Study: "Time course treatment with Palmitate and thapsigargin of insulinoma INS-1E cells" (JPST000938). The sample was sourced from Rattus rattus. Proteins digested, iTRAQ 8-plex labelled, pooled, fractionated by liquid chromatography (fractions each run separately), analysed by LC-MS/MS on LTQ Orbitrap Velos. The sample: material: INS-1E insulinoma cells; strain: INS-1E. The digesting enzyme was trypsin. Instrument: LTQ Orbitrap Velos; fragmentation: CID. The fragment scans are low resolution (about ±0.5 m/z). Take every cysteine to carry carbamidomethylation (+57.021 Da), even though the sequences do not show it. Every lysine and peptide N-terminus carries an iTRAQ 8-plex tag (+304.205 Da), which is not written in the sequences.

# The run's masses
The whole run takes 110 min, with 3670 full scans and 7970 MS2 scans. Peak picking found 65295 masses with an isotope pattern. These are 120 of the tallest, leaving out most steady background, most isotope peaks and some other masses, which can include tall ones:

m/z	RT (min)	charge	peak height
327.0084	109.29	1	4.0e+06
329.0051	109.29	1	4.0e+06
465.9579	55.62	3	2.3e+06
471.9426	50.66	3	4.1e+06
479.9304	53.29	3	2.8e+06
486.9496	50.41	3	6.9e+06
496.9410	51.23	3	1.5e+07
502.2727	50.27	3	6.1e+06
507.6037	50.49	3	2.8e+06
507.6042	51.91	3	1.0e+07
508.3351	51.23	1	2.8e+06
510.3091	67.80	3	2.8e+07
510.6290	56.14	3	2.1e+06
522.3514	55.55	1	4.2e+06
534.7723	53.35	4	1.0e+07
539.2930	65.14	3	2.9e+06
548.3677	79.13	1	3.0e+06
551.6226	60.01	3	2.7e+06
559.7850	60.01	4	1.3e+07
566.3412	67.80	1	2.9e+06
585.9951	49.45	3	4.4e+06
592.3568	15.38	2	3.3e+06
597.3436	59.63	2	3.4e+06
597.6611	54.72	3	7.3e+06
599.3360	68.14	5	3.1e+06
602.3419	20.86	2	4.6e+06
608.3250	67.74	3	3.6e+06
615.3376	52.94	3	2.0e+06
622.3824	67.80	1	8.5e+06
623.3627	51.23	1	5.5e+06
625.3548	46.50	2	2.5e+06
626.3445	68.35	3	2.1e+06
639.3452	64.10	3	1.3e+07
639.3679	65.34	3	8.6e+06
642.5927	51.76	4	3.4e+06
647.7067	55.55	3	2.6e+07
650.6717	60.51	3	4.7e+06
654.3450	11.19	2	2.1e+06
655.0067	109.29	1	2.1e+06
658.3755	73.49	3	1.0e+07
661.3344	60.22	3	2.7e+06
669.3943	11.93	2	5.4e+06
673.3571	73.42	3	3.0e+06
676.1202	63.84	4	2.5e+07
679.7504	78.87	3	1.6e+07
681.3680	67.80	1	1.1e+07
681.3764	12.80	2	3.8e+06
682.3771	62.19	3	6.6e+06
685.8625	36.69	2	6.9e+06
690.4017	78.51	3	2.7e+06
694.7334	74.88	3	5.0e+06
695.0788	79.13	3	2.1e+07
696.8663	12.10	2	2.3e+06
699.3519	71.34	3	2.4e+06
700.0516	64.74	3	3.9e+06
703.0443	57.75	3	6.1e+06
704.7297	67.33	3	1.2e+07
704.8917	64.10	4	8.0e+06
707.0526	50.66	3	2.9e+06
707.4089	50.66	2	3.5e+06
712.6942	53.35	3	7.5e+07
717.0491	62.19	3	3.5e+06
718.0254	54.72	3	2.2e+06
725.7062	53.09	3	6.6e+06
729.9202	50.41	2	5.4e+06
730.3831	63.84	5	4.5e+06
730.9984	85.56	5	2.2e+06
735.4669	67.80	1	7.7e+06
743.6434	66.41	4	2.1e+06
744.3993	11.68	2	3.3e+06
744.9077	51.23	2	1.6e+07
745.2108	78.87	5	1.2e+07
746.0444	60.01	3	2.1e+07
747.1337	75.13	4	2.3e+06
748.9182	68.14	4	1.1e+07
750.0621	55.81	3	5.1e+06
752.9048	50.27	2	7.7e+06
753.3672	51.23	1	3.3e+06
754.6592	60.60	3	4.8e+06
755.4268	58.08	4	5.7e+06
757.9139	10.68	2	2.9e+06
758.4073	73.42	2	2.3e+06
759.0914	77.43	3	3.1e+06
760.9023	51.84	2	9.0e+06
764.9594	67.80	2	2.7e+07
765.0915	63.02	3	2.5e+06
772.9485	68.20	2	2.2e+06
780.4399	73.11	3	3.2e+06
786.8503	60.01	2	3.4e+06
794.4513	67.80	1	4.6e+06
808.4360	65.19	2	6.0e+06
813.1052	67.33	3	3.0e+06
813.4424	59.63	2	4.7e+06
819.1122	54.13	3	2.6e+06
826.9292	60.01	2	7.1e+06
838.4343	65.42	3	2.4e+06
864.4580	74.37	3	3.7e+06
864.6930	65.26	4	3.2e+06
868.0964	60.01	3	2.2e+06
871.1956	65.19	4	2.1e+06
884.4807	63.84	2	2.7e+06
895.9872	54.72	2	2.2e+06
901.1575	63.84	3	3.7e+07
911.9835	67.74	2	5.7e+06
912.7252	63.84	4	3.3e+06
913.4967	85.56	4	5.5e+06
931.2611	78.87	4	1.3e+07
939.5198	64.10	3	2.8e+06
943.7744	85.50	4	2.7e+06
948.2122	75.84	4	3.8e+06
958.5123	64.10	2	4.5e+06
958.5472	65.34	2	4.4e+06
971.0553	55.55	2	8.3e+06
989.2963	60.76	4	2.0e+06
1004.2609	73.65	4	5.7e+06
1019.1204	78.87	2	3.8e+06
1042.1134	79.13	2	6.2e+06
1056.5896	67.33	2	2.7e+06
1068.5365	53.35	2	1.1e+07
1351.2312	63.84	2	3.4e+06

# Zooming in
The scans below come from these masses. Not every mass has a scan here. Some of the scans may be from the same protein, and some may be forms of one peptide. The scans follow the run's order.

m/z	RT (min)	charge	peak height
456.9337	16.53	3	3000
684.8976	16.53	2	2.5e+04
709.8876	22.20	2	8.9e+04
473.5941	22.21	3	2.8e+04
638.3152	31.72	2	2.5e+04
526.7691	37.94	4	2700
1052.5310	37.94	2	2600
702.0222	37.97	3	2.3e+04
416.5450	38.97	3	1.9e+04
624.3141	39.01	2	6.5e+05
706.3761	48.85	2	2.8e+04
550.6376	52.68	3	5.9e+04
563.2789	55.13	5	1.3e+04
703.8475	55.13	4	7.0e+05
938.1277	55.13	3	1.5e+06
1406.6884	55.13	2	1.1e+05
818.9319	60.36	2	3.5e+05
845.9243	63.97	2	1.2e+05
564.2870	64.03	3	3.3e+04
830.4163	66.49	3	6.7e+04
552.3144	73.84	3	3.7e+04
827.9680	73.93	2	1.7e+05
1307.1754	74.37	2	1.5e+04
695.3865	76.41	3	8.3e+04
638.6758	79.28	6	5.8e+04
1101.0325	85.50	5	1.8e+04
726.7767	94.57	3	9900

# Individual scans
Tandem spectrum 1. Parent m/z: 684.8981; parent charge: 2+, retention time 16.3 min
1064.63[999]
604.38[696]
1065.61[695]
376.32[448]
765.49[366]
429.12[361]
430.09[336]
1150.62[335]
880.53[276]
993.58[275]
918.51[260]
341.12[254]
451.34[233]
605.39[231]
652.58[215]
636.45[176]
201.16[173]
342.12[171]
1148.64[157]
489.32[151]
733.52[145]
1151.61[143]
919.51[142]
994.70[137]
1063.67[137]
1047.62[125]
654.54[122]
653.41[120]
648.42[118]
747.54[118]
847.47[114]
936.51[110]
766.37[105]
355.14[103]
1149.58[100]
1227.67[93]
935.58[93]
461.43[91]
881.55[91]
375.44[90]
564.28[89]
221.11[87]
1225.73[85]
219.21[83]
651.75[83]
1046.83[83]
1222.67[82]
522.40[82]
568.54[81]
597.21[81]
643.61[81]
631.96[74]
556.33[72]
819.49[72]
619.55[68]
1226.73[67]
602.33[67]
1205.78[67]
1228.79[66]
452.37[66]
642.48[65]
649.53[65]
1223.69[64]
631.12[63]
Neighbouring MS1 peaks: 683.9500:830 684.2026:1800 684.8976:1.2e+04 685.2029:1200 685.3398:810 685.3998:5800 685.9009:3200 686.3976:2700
Top hit: ALDENAK
How sure: 99%
Source protein: Shootin-1 (Shtn1, A0MZ67, Rattus norvegicus)
Explained peaks:
376.32	b(1)
451.34	y(1)
452.37	y(1) 13C
461.43	a(2)
489.32	b(2)
522.40	y(2)
604.38	b(3)
605.39	b(3) 13C
619.55	y(3)-NH3
636.45	y(3)
733.52	b(4)
765.49	y(4)
766.37	y(4) 13C
819.49	a(5)
847.47	b(5)
880.53	y(5)
881.55	y(5) 13C
918.51	b(6)
919.51	b(6) 13C
993.58	y(6)
994.70	y(6) 13C

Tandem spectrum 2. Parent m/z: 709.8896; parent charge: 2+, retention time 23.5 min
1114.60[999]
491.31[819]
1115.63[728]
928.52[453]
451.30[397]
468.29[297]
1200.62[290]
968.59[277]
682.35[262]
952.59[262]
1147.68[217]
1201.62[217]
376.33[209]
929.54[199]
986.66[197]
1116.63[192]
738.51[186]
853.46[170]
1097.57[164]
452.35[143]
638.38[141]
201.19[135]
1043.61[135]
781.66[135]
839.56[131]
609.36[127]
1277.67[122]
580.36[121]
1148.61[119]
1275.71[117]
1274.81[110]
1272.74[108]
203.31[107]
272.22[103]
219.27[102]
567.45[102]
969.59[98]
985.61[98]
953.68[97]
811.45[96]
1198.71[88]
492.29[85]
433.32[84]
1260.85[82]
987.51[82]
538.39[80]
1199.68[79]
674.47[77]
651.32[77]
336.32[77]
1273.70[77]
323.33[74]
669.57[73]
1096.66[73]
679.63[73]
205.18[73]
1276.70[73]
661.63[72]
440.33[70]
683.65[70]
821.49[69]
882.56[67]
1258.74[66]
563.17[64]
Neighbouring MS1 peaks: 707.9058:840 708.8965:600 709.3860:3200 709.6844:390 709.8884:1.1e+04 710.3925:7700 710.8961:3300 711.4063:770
Top hit: ADFSNEK
How sure: 95%
Source protein: Acylphosphatase-2 (Acyp2, P35745, Rattus norvegicus)
Explained peaks:
376.33	b(1)
433.32	y(1)-H2O
451.30	y(1)
452.35	y(1) 13C
491.31	b(2)
492.29	b(2) 13C
580.36	y(2)
638.38	b(3)
781.66	y(4)
821.49	b(5)-H2O
839.56	b(5)
928.52	y(5)
929.54	y(5) 13C
968.59	b(6)
969.59	b(6) 13C
1043.61	y(6)

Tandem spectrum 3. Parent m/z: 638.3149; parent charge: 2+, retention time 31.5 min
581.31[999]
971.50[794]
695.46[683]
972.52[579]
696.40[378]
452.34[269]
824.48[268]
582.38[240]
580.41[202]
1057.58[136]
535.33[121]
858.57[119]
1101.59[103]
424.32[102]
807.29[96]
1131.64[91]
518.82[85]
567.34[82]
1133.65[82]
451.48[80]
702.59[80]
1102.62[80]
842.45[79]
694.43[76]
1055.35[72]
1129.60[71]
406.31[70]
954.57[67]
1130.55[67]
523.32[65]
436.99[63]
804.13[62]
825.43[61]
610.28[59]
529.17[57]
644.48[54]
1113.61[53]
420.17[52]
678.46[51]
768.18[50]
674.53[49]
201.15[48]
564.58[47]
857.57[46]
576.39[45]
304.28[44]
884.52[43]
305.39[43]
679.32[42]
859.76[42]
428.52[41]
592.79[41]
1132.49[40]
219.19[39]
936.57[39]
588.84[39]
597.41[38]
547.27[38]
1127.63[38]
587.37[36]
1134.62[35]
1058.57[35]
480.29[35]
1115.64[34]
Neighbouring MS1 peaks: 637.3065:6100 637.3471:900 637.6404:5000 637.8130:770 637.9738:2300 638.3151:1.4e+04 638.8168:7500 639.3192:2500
Top hit: FQDYNER
How sure: 80%
Source protein: Cullin-9 (Cul9, A0A0G2K652, Rattus norvegicus), if the peptide is right
Explained peaks:
304.28	y(2)
424.32	a(1)
452.34	b(1)
580.41	b(2)
581.31	y(4)
582.38	y(4) 13C
695.46	b(3)
696.40	y(5)
824.48	y(6)
825.43	y(6) 13C
858.57	b(4)
859.76	b(4) 13C
954.57	b(5)-H2O
1101.59	b(6)
1102.62	b(6) 13C

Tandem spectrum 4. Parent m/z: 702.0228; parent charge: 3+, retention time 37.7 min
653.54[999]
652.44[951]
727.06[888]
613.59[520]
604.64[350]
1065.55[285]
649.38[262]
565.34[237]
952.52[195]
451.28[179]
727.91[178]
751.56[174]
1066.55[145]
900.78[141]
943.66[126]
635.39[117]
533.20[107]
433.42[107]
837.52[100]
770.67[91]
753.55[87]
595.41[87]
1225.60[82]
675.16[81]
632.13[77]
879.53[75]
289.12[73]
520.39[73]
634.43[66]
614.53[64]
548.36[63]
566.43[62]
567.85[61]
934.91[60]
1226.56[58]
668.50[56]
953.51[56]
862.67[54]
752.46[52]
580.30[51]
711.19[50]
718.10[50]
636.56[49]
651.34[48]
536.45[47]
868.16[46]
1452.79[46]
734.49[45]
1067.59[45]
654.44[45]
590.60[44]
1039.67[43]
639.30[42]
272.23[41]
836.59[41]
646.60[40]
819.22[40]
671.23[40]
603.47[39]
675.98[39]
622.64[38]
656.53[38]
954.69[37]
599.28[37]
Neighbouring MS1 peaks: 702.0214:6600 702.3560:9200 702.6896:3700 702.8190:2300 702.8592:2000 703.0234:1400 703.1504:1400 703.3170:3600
Top hit: QM(ox)EQDLCQVSNK
How sure: 99%
Source protein: A-kinase anchor protein 13 (Akap13, F1M3G7, Rattus norvegicus)
Explained peaks:
433.42	b(1)
451.28	y(1)
520.39	y(6)++
533.20	b(6)++
548.36	y(2)-NH3
565.34	y(2)
566.43	y(2) 13C
580.30	b(2)
604.64	b(7)-H2O++
613.59	b(7)++
635.39	y(3)-NH3
636.56	y(3)-NH3 13C
652.44	y(3)
668.50	b(8)-H2O++
727.06	b(9)++
734.49	y(4)-NH3
751.56	y(4)
752.46	y(4) 13C
770.67	b(10)++
836.59	y(11)++
837.52	b(4)
879.53	y(5)
952.52	b(5)
953.51	b(5) 13C
1039.67	y(6)
1065.55	b(6)
1066.55	b(6) 13C
1225.60	b(7)
1226.56	b(7) 13C
1452.79	b(9)

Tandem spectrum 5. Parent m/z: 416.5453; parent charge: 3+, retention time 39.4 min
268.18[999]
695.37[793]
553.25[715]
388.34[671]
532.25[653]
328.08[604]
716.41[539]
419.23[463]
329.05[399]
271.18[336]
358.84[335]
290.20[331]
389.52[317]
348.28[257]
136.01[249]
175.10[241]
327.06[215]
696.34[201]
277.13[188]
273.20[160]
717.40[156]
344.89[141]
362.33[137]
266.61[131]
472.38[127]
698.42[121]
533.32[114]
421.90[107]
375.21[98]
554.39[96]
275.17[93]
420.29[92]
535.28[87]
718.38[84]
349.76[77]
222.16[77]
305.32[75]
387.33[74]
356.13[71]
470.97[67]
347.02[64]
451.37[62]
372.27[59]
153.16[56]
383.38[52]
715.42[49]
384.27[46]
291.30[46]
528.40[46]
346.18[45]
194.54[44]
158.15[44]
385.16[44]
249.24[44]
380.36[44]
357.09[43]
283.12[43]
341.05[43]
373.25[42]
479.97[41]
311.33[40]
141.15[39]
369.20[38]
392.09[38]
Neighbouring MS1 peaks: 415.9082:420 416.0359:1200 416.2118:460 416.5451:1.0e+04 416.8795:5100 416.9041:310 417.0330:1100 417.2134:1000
Top hit: TM(ox)YLEDR
How sure: 99%
Source protein: Ras-related protein Rab-6A (Rab6a, Q9WVB1, Rattus norvegicus)
Explained peaks:
136.01	Y immonium
158.15	y(1)-NH3
175.10	y(1)
266.61	y(4)++
273.20	y(2)-NH3
290.20	y(2)
348.28	y(5)++
419.23	y(3)
420.29	y(3) 13C
421.90	y(6)++
532.25	y(4)
533.32	y(4) 13C
535.28	b(2)-H2O
553.25	b(2)
554.39	b(2) 13C
695.37	y(5)
696.34	y(5) 13C
698.42	b(3)-H2O
716.41	b(3)
717.40	b(3) 13C

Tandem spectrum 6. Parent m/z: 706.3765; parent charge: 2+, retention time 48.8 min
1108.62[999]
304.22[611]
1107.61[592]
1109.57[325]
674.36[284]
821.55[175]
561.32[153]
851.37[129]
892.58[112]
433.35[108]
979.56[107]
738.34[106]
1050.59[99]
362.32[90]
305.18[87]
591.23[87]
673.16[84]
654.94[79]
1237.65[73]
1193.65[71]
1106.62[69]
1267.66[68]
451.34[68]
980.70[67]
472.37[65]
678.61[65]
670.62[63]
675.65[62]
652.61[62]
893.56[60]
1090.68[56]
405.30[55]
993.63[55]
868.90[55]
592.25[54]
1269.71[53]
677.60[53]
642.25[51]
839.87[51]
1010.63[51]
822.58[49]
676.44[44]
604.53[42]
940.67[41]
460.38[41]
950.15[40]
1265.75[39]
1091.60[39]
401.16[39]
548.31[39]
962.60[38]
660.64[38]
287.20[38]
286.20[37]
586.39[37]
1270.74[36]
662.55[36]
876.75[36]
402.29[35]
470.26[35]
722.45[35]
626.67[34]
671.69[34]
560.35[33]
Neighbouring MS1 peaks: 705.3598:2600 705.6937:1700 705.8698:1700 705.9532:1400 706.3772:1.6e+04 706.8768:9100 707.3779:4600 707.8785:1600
Top hit: GAQLFATDER
How sure: 99%
Source protein: tRNA N6-adenosine threonylcarbamoyltransferase (Osgep, Q9WVS2, Rattus norvegicus)
Explained peaks:
286.20	y(2)-H2O
304.22	y(2)
362.32	b(1)
401.16	y(3)-H2O
405.30	a(2)
433.35	b(2)
561.32	b(3)
591.23	y(5)
674.36	b(4)
738.34	y(6)
821.55	b(5)
822.58	b(5) 13C
851.37	y(7)
892.58	b(6)
893.56	b(6) 13C
979.56	y(8)
980.70	y(8) 13C
993.63	b(7)
1050.59	y(9)
1090.68	b(8)-H2O
1108.62	b(8)
1109.57	b(8) 13C
1237.65	b(9)

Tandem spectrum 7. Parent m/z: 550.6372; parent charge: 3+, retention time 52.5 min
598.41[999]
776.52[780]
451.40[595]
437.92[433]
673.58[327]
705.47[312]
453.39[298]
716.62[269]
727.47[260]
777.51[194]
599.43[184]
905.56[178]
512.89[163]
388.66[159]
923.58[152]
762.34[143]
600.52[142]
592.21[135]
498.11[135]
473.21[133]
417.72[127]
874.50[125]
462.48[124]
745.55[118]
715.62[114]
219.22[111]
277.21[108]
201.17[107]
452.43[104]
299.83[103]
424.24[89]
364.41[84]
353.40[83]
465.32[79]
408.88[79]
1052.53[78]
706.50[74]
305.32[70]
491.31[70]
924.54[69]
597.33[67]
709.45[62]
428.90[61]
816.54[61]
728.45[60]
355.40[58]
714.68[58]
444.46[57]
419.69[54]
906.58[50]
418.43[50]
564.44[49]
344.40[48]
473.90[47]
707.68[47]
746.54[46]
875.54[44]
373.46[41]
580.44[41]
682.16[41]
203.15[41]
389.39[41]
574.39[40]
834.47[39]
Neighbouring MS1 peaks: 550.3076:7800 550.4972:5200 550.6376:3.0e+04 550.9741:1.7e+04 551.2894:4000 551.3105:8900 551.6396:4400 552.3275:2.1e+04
Top hit: ADTLAFEM(ox)K
How sure: 99%
Source protein: Hook microtubule-tethering protein 1 (Hook1, A0ABK0LH30, Rattus norvegicus)
Explained peaks:
299.83	y(2)++
344.40	b(4)-H2O++
353.40	b(4)++
364.41	y(3)++
388.66	b(5)++
437.92	y(4)++
451.40	y(1)
452.43	y(1) 13C
453.39	b(6)-H2O++
462.48	b(6)++
473.21	y(5)++
491.31	b(2)
564.44	a(3)
574.39	b(3)-H2O
598.41	y(2)
599.43	y(2) 13C
705.47	b(4)
706.50	b(4) 13C
709.45	y(3)-H2O
727.47	y(3)
728.45	y(3) 13C
776.52	b(5)
777.51	b(5) 13C
874.50	y(4)
875.54	y(4) 13C
905.56	b(6)-H2O
906.58	b(6)-H2O 13C
923.58	b(6)
924.54	b(6) 13C
1052.53	b(7)

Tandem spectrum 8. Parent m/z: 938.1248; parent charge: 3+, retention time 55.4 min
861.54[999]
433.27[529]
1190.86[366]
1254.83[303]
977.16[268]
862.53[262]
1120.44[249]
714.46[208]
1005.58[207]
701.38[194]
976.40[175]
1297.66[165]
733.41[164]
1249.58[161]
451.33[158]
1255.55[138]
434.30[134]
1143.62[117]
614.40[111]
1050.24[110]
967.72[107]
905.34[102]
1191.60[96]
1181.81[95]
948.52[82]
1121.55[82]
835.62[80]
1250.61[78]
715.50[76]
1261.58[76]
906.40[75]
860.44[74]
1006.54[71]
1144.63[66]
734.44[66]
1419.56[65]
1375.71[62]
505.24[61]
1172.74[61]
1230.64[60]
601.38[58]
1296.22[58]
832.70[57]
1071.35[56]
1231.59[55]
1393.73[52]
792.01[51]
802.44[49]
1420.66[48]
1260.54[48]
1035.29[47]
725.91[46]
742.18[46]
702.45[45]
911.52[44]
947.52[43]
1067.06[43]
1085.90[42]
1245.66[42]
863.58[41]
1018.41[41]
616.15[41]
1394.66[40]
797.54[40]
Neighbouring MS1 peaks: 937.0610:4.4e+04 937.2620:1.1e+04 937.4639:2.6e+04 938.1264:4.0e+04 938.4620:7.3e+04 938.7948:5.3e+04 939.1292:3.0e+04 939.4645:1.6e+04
Top hit: QPAIM(ox)PGQSYGLEDGSCSYK
How sure: 99%
Source protein: Heterogeneous nuclear ribonucleoprotein L (Hnrnpl, F1LQ48, Rattus norvegicus)
Explained peaks:
433.27	b(1)
451.33	y(1)
601.38	b(3)
614.40	y(2)
701.38	y(3)
702.45	y(3) 13C
714.46	b(4)
715.50	b(4) 13C
725.91	b(11)++
792.01	y(11)++
835.62	y(12)++
861.54	b(5) or y(4)
948.52	y(5)
967.72	b(16)-H2O++ or y(15)-H2O++
976.40	y(15)++ or b(16)++
1005.58	y(6)
1006.54	y(6) 13C
1050.24	y(16)++
1120.44	y(7)
1121.55	y(7) 13C
1143.62	b(8)
1144.63	b(8) 13C
1181.81	b(19)++ or y(19)-H2O++
1190.86	y(19)++
1230.64	b(9)
1249.58	y(8)
1250.61	y(8) 13C
1375.71	b(10)-H2O
1393.73	b(10)
1394.66	b(10) 13C
1419.56	y(10)
1420.66	y(10) 13C

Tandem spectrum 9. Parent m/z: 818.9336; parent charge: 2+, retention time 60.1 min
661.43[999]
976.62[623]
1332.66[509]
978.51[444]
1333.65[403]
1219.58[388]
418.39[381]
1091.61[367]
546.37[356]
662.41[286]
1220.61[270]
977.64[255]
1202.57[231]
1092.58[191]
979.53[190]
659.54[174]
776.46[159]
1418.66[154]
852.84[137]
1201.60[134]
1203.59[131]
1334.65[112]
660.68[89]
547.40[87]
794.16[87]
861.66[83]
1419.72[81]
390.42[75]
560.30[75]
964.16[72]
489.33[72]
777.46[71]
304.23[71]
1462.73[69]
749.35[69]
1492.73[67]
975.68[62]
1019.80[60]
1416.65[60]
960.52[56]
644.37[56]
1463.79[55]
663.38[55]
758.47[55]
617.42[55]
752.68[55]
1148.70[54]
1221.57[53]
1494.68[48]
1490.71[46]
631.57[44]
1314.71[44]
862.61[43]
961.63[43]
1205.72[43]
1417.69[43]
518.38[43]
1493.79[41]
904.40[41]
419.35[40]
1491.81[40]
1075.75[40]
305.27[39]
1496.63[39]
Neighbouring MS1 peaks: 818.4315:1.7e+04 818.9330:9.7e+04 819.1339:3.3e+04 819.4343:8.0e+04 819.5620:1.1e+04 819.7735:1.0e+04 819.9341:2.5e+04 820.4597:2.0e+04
Top hit: LQIW(ox)DTAGQER
How sure: 80%
Source protein: Ras-related protein Rab-6A (Rab6a, Q9WVB1, Rattus norvegicus) (or a close relative), if the peptide is right
Explained peaks:
304.23	y(2)
390.42	a(1)
418.39	b(1)
419.35	b(1) 13C
489.33	y(4)
518.38	a(2)
546.37	b(2) or y(9)++
560.30	y(5)
631.57	a(3)
644.37	y(6)-NH3
659.54	b(3)
660.68	b(3) 13C
661.43	y(6)
662.41	y(6) 13C
758.47	y(7)-H2O
776.46	y(7)
777.46	y(7) 13C
861.66	b(4)
862.61	b(4) 13C
960.52	y(8)-H2O
961.63	y(8)-H2O 13C
976.62	b(5)
977.64	b(5) 13C
978.51	y(8)
979.53	y(8) 13C
1091.61	y(9)
1092.58	y(9) 13C
1148.70	b(7)
1201.60	y(10)-H2O
1202.57	y(10)-NH3
1203.59	y(10)-NH3 13C
1205.72	b(8)
1219.58	y(10)
1220.61	y(10) 13C
1462.73	b(10)
1463.79	b(10) 13C

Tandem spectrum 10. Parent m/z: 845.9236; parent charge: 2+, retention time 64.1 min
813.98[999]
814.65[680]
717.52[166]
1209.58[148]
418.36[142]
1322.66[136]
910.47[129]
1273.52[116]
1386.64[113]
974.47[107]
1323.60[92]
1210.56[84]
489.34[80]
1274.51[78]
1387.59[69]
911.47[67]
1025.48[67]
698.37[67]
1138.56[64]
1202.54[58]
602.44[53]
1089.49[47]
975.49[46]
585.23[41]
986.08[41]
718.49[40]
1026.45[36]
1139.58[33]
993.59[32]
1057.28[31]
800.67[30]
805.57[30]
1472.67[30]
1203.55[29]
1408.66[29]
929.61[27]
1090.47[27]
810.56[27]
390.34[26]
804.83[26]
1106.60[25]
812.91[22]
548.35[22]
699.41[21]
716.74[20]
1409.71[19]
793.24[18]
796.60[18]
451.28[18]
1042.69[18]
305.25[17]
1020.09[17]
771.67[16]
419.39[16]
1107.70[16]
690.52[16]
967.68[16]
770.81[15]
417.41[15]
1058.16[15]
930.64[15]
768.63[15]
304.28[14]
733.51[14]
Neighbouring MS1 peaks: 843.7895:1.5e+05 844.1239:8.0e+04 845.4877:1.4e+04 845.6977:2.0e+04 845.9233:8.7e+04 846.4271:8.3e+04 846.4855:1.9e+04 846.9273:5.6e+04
Top hit: LALDM(ox)EICSYR
How sure: 99%
Source protein: Lamin B2 (Lmnb2, D3ZLC1, Rattus norvegicus)
Explained peaks:
390.34	a(1)
418.36	b(1)
419.39	b(1) 13C
489.34	b(2)
585.23	y(4)
602.44	b(3)
698.37	y(5)
717.52	b(4)
718.49	b(4) 13C
974.47	y(7)
993.59	b(6)
1089.49	y(8)
1090.47	y(8) 13C
1106.60	b(7)
1107.70	b(7) 13C
1202.54	y(9)
1203.55	y(9) 13C
1273.52	y(10)
1274.51	y(10) 13C

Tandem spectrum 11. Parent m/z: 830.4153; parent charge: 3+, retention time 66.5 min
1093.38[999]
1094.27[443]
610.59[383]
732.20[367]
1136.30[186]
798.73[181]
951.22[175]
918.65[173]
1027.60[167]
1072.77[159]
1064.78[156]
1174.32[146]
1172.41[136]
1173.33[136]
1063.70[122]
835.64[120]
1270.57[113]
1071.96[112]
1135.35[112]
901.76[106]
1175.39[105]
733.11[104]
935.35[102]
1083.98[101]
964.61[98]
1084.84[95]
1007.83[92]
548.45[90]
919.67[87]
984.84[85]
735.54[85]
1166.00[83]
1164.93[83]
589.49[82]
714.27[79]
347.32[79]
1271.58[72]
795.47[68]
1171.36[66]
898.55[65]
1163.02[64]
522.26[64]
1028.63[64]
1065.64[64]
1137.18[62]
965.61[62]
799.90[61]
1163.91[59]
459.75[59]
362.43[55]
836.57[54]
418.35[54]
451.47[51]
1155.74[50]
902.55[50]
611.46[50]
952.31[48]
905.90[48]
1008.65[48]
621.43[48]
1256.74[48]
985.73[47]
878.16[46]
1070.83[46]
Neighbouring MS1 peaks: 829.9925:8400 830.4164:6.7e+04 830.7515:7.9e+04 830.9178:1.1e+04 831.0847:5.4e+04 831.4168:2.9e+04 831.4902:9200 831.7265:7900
Top hit: GCVNYEGADRVEFVIETAR
How sure: 99%
Source protein: Interferon regulatory factor 2 binding protein 2 (Irf2bp2, A0A8I5ZR43, Rattus norvegicus)
Explained peaks:
347.32	y(3)
362.43	b(1)
418.35	y(7)++
522.26	b(2)
589.49	y(5)
610.59	y(10)++
621.43	b(3)
732.20	y(13)++
735.54	b(4)
835.64	y(7)
836.57	y(7) 13C
878.16	y(15)++
898.55	b(5)
901.76	b(13)++
935.35	y(16)++
951.22	b(14)++
964.61	y(8)
965.61	y(8) 13C
984.84	y(17)++
1007.83	b(15)++
1027.60	b(6)
1028.63	b(6) 13C
1063.70	y(9)
1064.78	y(18)++
1071.96	b(16)++
1155.74	b(8)
1270.57	b(9)
1271.58	b(9) 13C

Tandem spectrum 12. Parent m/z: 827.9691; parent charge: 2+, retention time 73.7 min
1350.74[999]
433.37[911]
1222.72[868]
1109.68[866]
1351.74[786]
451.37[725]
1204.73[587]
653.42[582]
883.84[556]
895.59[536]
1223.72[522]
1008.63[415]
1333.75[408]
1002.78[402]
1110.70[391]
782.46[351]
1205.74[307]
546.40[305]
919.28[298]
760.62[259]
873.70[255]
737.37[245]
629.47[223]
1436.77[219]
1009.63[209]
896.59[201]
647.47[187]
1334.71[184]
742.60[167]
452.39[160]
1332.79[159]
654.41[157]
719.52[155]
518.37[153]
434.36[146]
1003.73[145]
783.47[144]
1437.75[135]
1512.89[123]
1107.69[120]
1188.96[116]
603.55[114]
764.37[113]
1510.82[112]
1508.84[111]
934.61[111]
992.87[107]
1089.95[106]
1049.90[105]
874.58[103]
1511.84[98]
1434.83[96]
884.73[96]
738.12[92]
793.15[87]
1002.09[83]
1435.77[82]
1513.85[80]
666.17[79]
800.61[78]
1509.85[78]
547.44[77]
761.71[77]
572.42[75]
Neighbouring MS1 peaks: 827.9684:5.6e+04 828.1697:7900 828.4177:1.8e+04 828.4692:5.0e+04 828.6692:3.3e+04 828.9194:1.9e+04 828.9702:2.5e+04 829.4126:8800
Top hit: QLTLLESDLYR
How sure: 99%
Source protein: Son of sevenless homolog 1 (Drosophila) (Sos1, A6H9Q3, Rattus norvegicus)
Explained peaks:
433.37	b(1)
451.37	y(3)
452.39	y(3) 13C
518.37	a(2)
546.40	b(2)
547.44	b(2) 13C
629.47	b(3)-H2O
647.47	b(3)
653.42	y(5)
654.41	y(5) 13C
742.60	b(4)-H2O
760.62	b(4)
761.71	b(4) 13C
782.46	y(6)
783.47	y(6) 13C
873.70	b(5)
874.58	b(5) 13C
895.59	y(7)
896.59	y(7) 13C
1002.78	b(6)
1003.73	b(6) 13C
1008.63	y(8)
1009.63	y(8) 13C
1109.68	y(9)
1110.70	y(9) 13C
1204.73	b(8)
1205.74	b(8) 13C
1222.72	y(10)
1223.72	y(10) 13C

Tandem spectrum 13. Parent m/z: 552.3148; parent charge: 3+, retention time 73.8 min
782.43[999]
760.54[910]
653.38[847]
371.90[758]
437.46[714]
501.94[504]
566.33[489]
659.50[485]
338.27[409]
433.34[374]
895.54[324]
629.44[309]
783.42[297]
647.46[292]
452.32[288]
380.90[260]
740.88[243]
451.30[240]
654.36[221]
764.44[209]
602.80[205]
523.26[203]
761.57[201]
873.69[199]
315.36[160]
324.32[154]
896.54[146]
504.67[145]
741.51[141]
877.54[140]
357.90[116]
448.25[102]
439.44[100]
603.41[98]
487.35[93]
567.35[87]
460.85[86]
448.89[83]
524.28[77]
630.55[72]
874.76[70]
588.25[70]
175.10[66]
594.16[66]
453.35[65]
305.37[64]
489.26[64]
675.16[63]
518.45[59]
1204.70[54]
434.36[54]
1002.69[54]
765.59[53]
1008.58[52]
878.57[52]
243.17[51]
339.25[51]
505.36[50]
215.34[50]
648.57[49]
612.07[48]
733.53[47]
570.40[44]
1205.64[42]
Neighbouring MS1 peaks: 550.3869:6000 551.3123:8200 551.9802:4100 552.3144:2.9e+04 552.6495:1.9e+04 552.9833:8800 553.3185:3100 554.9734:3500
The same neutral mass as scan 12, in a different charge state and at about the same time. The peaks in common include that scan's b(5), b(6), b(8), y(3), y(5), y(6), y(7) and y(8).
Top hit: QLTLLESDLYR
How sure: 99%
Source protein: Son of sevenless homolog 1 (Drosophila) (Sos1, A6H9Q3, Rattus norvegicus)
Explained peaks:
175.10	y(1)
324.32	b(3)++
338.27	y(2)
380.90	b(4)++
433.34	b(1)
437.46	b(5)++
439.44	y(7)-H2O++
448.25	y(7)++
451.30	y(3)
501.94	b(6)++
504.67	y(8)++
518.45	a(2)
566.33	y(4)
567.35	y(4) 13C
602.80	b(8)++ or y(10)-H2O++
612.07	y(10)++
629.44	b(3)-H2O
630.55	b(3)-H2O 13C
647.46	b(3)
648.57	b(3) 13C
653.38	y(5)
654.36	y(5) 13C
659.50	b(9)++
740.88	b(10)++
760.54	b(4)
761.57	b(4) 13C
764.44	y(6)-H2O
765.59	y(6)-H2O 13C
782.43	y(6)
783.42	y(6) 13C
873.69	b(5)
874.76	b(5) 13C
877.54	y(7)-H2O
878.57	y(7)-H2O 13C
895.54	y(7)
896.54	y(7) 13C
1002.69	b(6)
1008.58	y(8)
1204.70	b(8)
1205.64	b(8) 13C

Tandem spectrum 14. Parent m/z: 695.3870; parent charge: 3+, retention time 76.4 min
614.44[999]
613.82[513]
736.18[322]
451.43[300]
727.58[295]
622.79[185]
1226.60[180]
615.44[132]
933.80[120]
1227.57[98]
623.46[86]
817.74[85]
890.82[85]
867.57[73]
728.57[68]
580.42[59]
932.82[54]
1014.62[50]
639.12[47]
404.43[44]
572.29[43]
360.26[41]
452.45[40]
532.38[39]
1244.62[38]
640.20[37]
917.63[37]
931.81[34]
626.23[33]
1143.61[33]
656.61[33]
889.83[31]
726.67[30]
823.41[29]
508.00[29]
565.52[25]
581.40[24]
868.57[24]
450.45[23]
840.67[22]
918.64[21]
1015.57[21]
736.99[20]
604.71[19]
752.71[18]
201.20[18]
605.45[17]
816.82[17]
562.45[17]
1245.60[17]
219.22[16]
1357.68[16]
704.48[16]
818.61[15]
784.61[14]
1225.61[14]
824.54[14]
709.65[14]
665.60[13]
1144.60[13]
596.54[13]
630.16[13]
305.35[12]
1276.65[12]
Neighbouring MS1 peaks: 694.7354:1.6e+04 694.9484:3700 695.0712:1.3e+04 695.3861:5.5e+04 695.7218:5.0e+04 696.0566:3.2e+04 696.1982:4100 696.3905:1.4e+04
Top hit: VQGDYFETLLYK
How sure: 99%
Source protein: Fam91a1 protein (Fam91a1, B2RYP3, Rattus norvegicus)
Explained peaks:
404.43	b(1)
451.43	y(1)
452.45	y(1) 13C
508.00	b(6)++
532.38	b(2)
613.82	b(8)-H2O++
614.44	y(2)
615.44	y(2) 13C
622.79	b(8)++
704.48	b(4)
727.58	y(3)
728.57	y(3) 13C
736.18	b(10)++
817.74	b(11)++
840.67	y(4)
867.57	b(5)
868.57	b(5) 13C
1014.62	b(6)
1015.57	b(6) 13C
1143.61	b(7)
1144.60	b(7) 13C
1226.60	b(8)-H2O
1227.57	b(8)-H2O 13C
1244.62	b(8)
1245.60	b(8) 13C

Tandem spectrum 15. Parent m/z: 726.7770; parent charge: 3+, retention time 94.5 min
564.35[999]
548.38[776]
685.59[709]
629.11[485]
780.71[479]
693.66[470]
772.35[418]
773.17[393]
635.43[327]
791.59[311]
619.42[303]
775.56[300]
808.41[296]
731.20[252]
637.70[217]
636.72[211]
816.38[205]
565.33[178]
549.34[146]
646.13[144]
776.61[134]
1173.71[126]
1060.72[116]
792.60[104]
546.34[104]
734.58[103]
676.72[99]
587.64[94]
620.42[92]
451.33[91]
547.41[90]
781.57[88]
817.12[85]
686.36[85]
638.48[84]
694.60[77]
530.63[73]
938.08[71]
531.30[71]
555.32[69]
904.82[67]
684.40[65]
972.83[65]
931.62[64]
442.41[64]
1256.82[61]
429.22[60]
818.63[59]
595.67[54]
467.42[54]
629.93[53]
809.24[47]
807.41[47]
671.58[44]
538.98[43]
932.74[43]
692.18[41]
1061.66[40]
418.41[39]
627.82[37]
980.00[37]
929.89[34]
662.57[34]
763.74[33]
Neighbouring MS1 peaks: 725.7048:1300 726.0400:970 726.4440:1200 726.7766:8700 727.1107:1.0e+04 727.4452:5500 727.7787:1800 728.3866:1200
Top hit: LLTDALELTLGVAP(ox)K
How sure: 75%
Source protein: Chaperone Ric-8A (Ric8a, Q80ZG1, Rattus norvegicus), if the peptide is right
Explained peaks:
418.41	b(1)
451.33	y(1)
546.34	y(2)-H2O
564.35	y(2)
565.33	y(2) 13C
587.64	b(8)++
629.11	b(9)-H2O++
635.43	y(3)
637.70	b(9)++
685.59	b(10)-H2O++
734.58	y(4)
772.35	b(12)++
791.59	y(5)
792.60	y(5) 13C
808.41	b(13)++
818.63	b(5)
931.62	b(6)
932.74	b(6) 13C
1060.72	b(7)
1061.66	b(7) 13C
1173.71	b(8)
1256.82	b(9)-H2O

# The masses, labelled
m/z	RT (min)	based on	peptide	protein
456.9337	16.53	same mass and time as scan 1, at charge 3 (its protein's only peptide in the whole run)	ALDENAK	Shtn1 (rests on one peptide)
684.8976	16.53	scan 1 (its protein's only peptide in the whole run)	ALDENAK	Shtn1 (rests on one peptide)
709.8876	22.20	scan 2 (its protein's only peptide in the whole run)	ADFSNEK	Acyp2 (rests on one peptide)
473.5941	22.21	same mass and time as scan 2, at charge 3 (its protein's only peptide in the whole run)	ADFSNEK	Acyp2 (rests on one peptide)
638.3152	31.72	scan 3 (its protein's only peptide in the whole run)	FQDYNER (uncertain)	Cul9, if the peptide is right (rests on one peptide)
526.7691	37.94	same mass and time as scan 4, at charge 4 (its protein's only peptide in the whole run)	QM(ox)EQDLCQVSNK	Akap13 (rests on one peptide)
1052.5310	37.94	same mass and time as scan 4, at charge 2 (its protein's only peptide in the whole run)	QM(ox)EQDLCQVSNK	Akap13 (rests on one peptide)
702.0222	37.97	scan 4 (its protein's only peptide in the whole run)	QM(ox)EQDLCQVSNK	Akap13 (rests on one peptide)
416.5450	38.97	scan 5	TM(ox)YLEDR	Rab6a
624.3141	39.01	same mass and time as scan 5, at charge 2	TM(ox)YLEDR	Rab6a
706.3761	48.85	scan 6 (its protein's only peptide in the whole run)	GAQLFATDER	Osgep (rests on one peptide)
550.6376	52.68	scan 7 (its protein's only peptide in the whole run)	ADTLAFEM(ox)K	Hook1 (rests on one peptide)
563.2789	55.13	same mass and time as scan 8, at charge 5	QPAIM(ox)PGQSYGLEDGSCSYK	Hnrnpl
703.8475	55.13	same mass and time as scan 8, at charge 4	QPAIM(ox)PGQSYGLEDGSCSYK	Hnrnpl
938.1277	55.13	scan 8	QPAIM(ox)PGQSYGLEDGSCSYK	Hnrnpl
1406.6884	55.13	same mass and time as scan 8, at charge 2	QPAIM(ox)PGQSYGLEDGSCSYK	Hnrnpl
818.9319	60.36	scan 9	LQIW(ox)DTAGQER (uncertain)	Rab6a (or a close relative), if the peptide is right
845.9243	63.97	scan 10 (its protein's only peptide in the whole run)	LALDM(ox)EICSYR	Lmnb2 (rests on one peptide)
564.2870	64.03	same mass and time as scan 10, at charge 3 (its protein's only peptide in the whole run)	LALDM(ox)EICSYR	Lmnb2 (rests on one peptide)
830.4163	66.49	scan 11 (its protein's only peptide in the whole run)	GCVNYEGADRVEFVIETAR	Irf2bp2 (rests on one peptide)
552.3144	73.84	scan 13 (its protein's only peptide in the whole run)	QLTLLESDLYR	Sos1 (rests on one peptide)
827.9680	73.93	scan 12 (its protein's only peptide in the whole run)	QLTLLESDLYR	Sos1 (rests on one peptide)
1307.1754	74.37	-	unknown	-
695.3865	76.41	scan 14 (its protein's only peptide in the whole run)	VQGDYFETLLYK	Fam91a1 (rests on one peptide)
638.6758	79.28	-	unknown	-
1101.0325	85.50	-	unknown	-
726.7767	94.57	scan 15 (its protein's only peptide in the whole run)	LLTDALELTLGVAP(ox)K (uncertain)	Ric8a, if the peptide is right (rests on one peptide)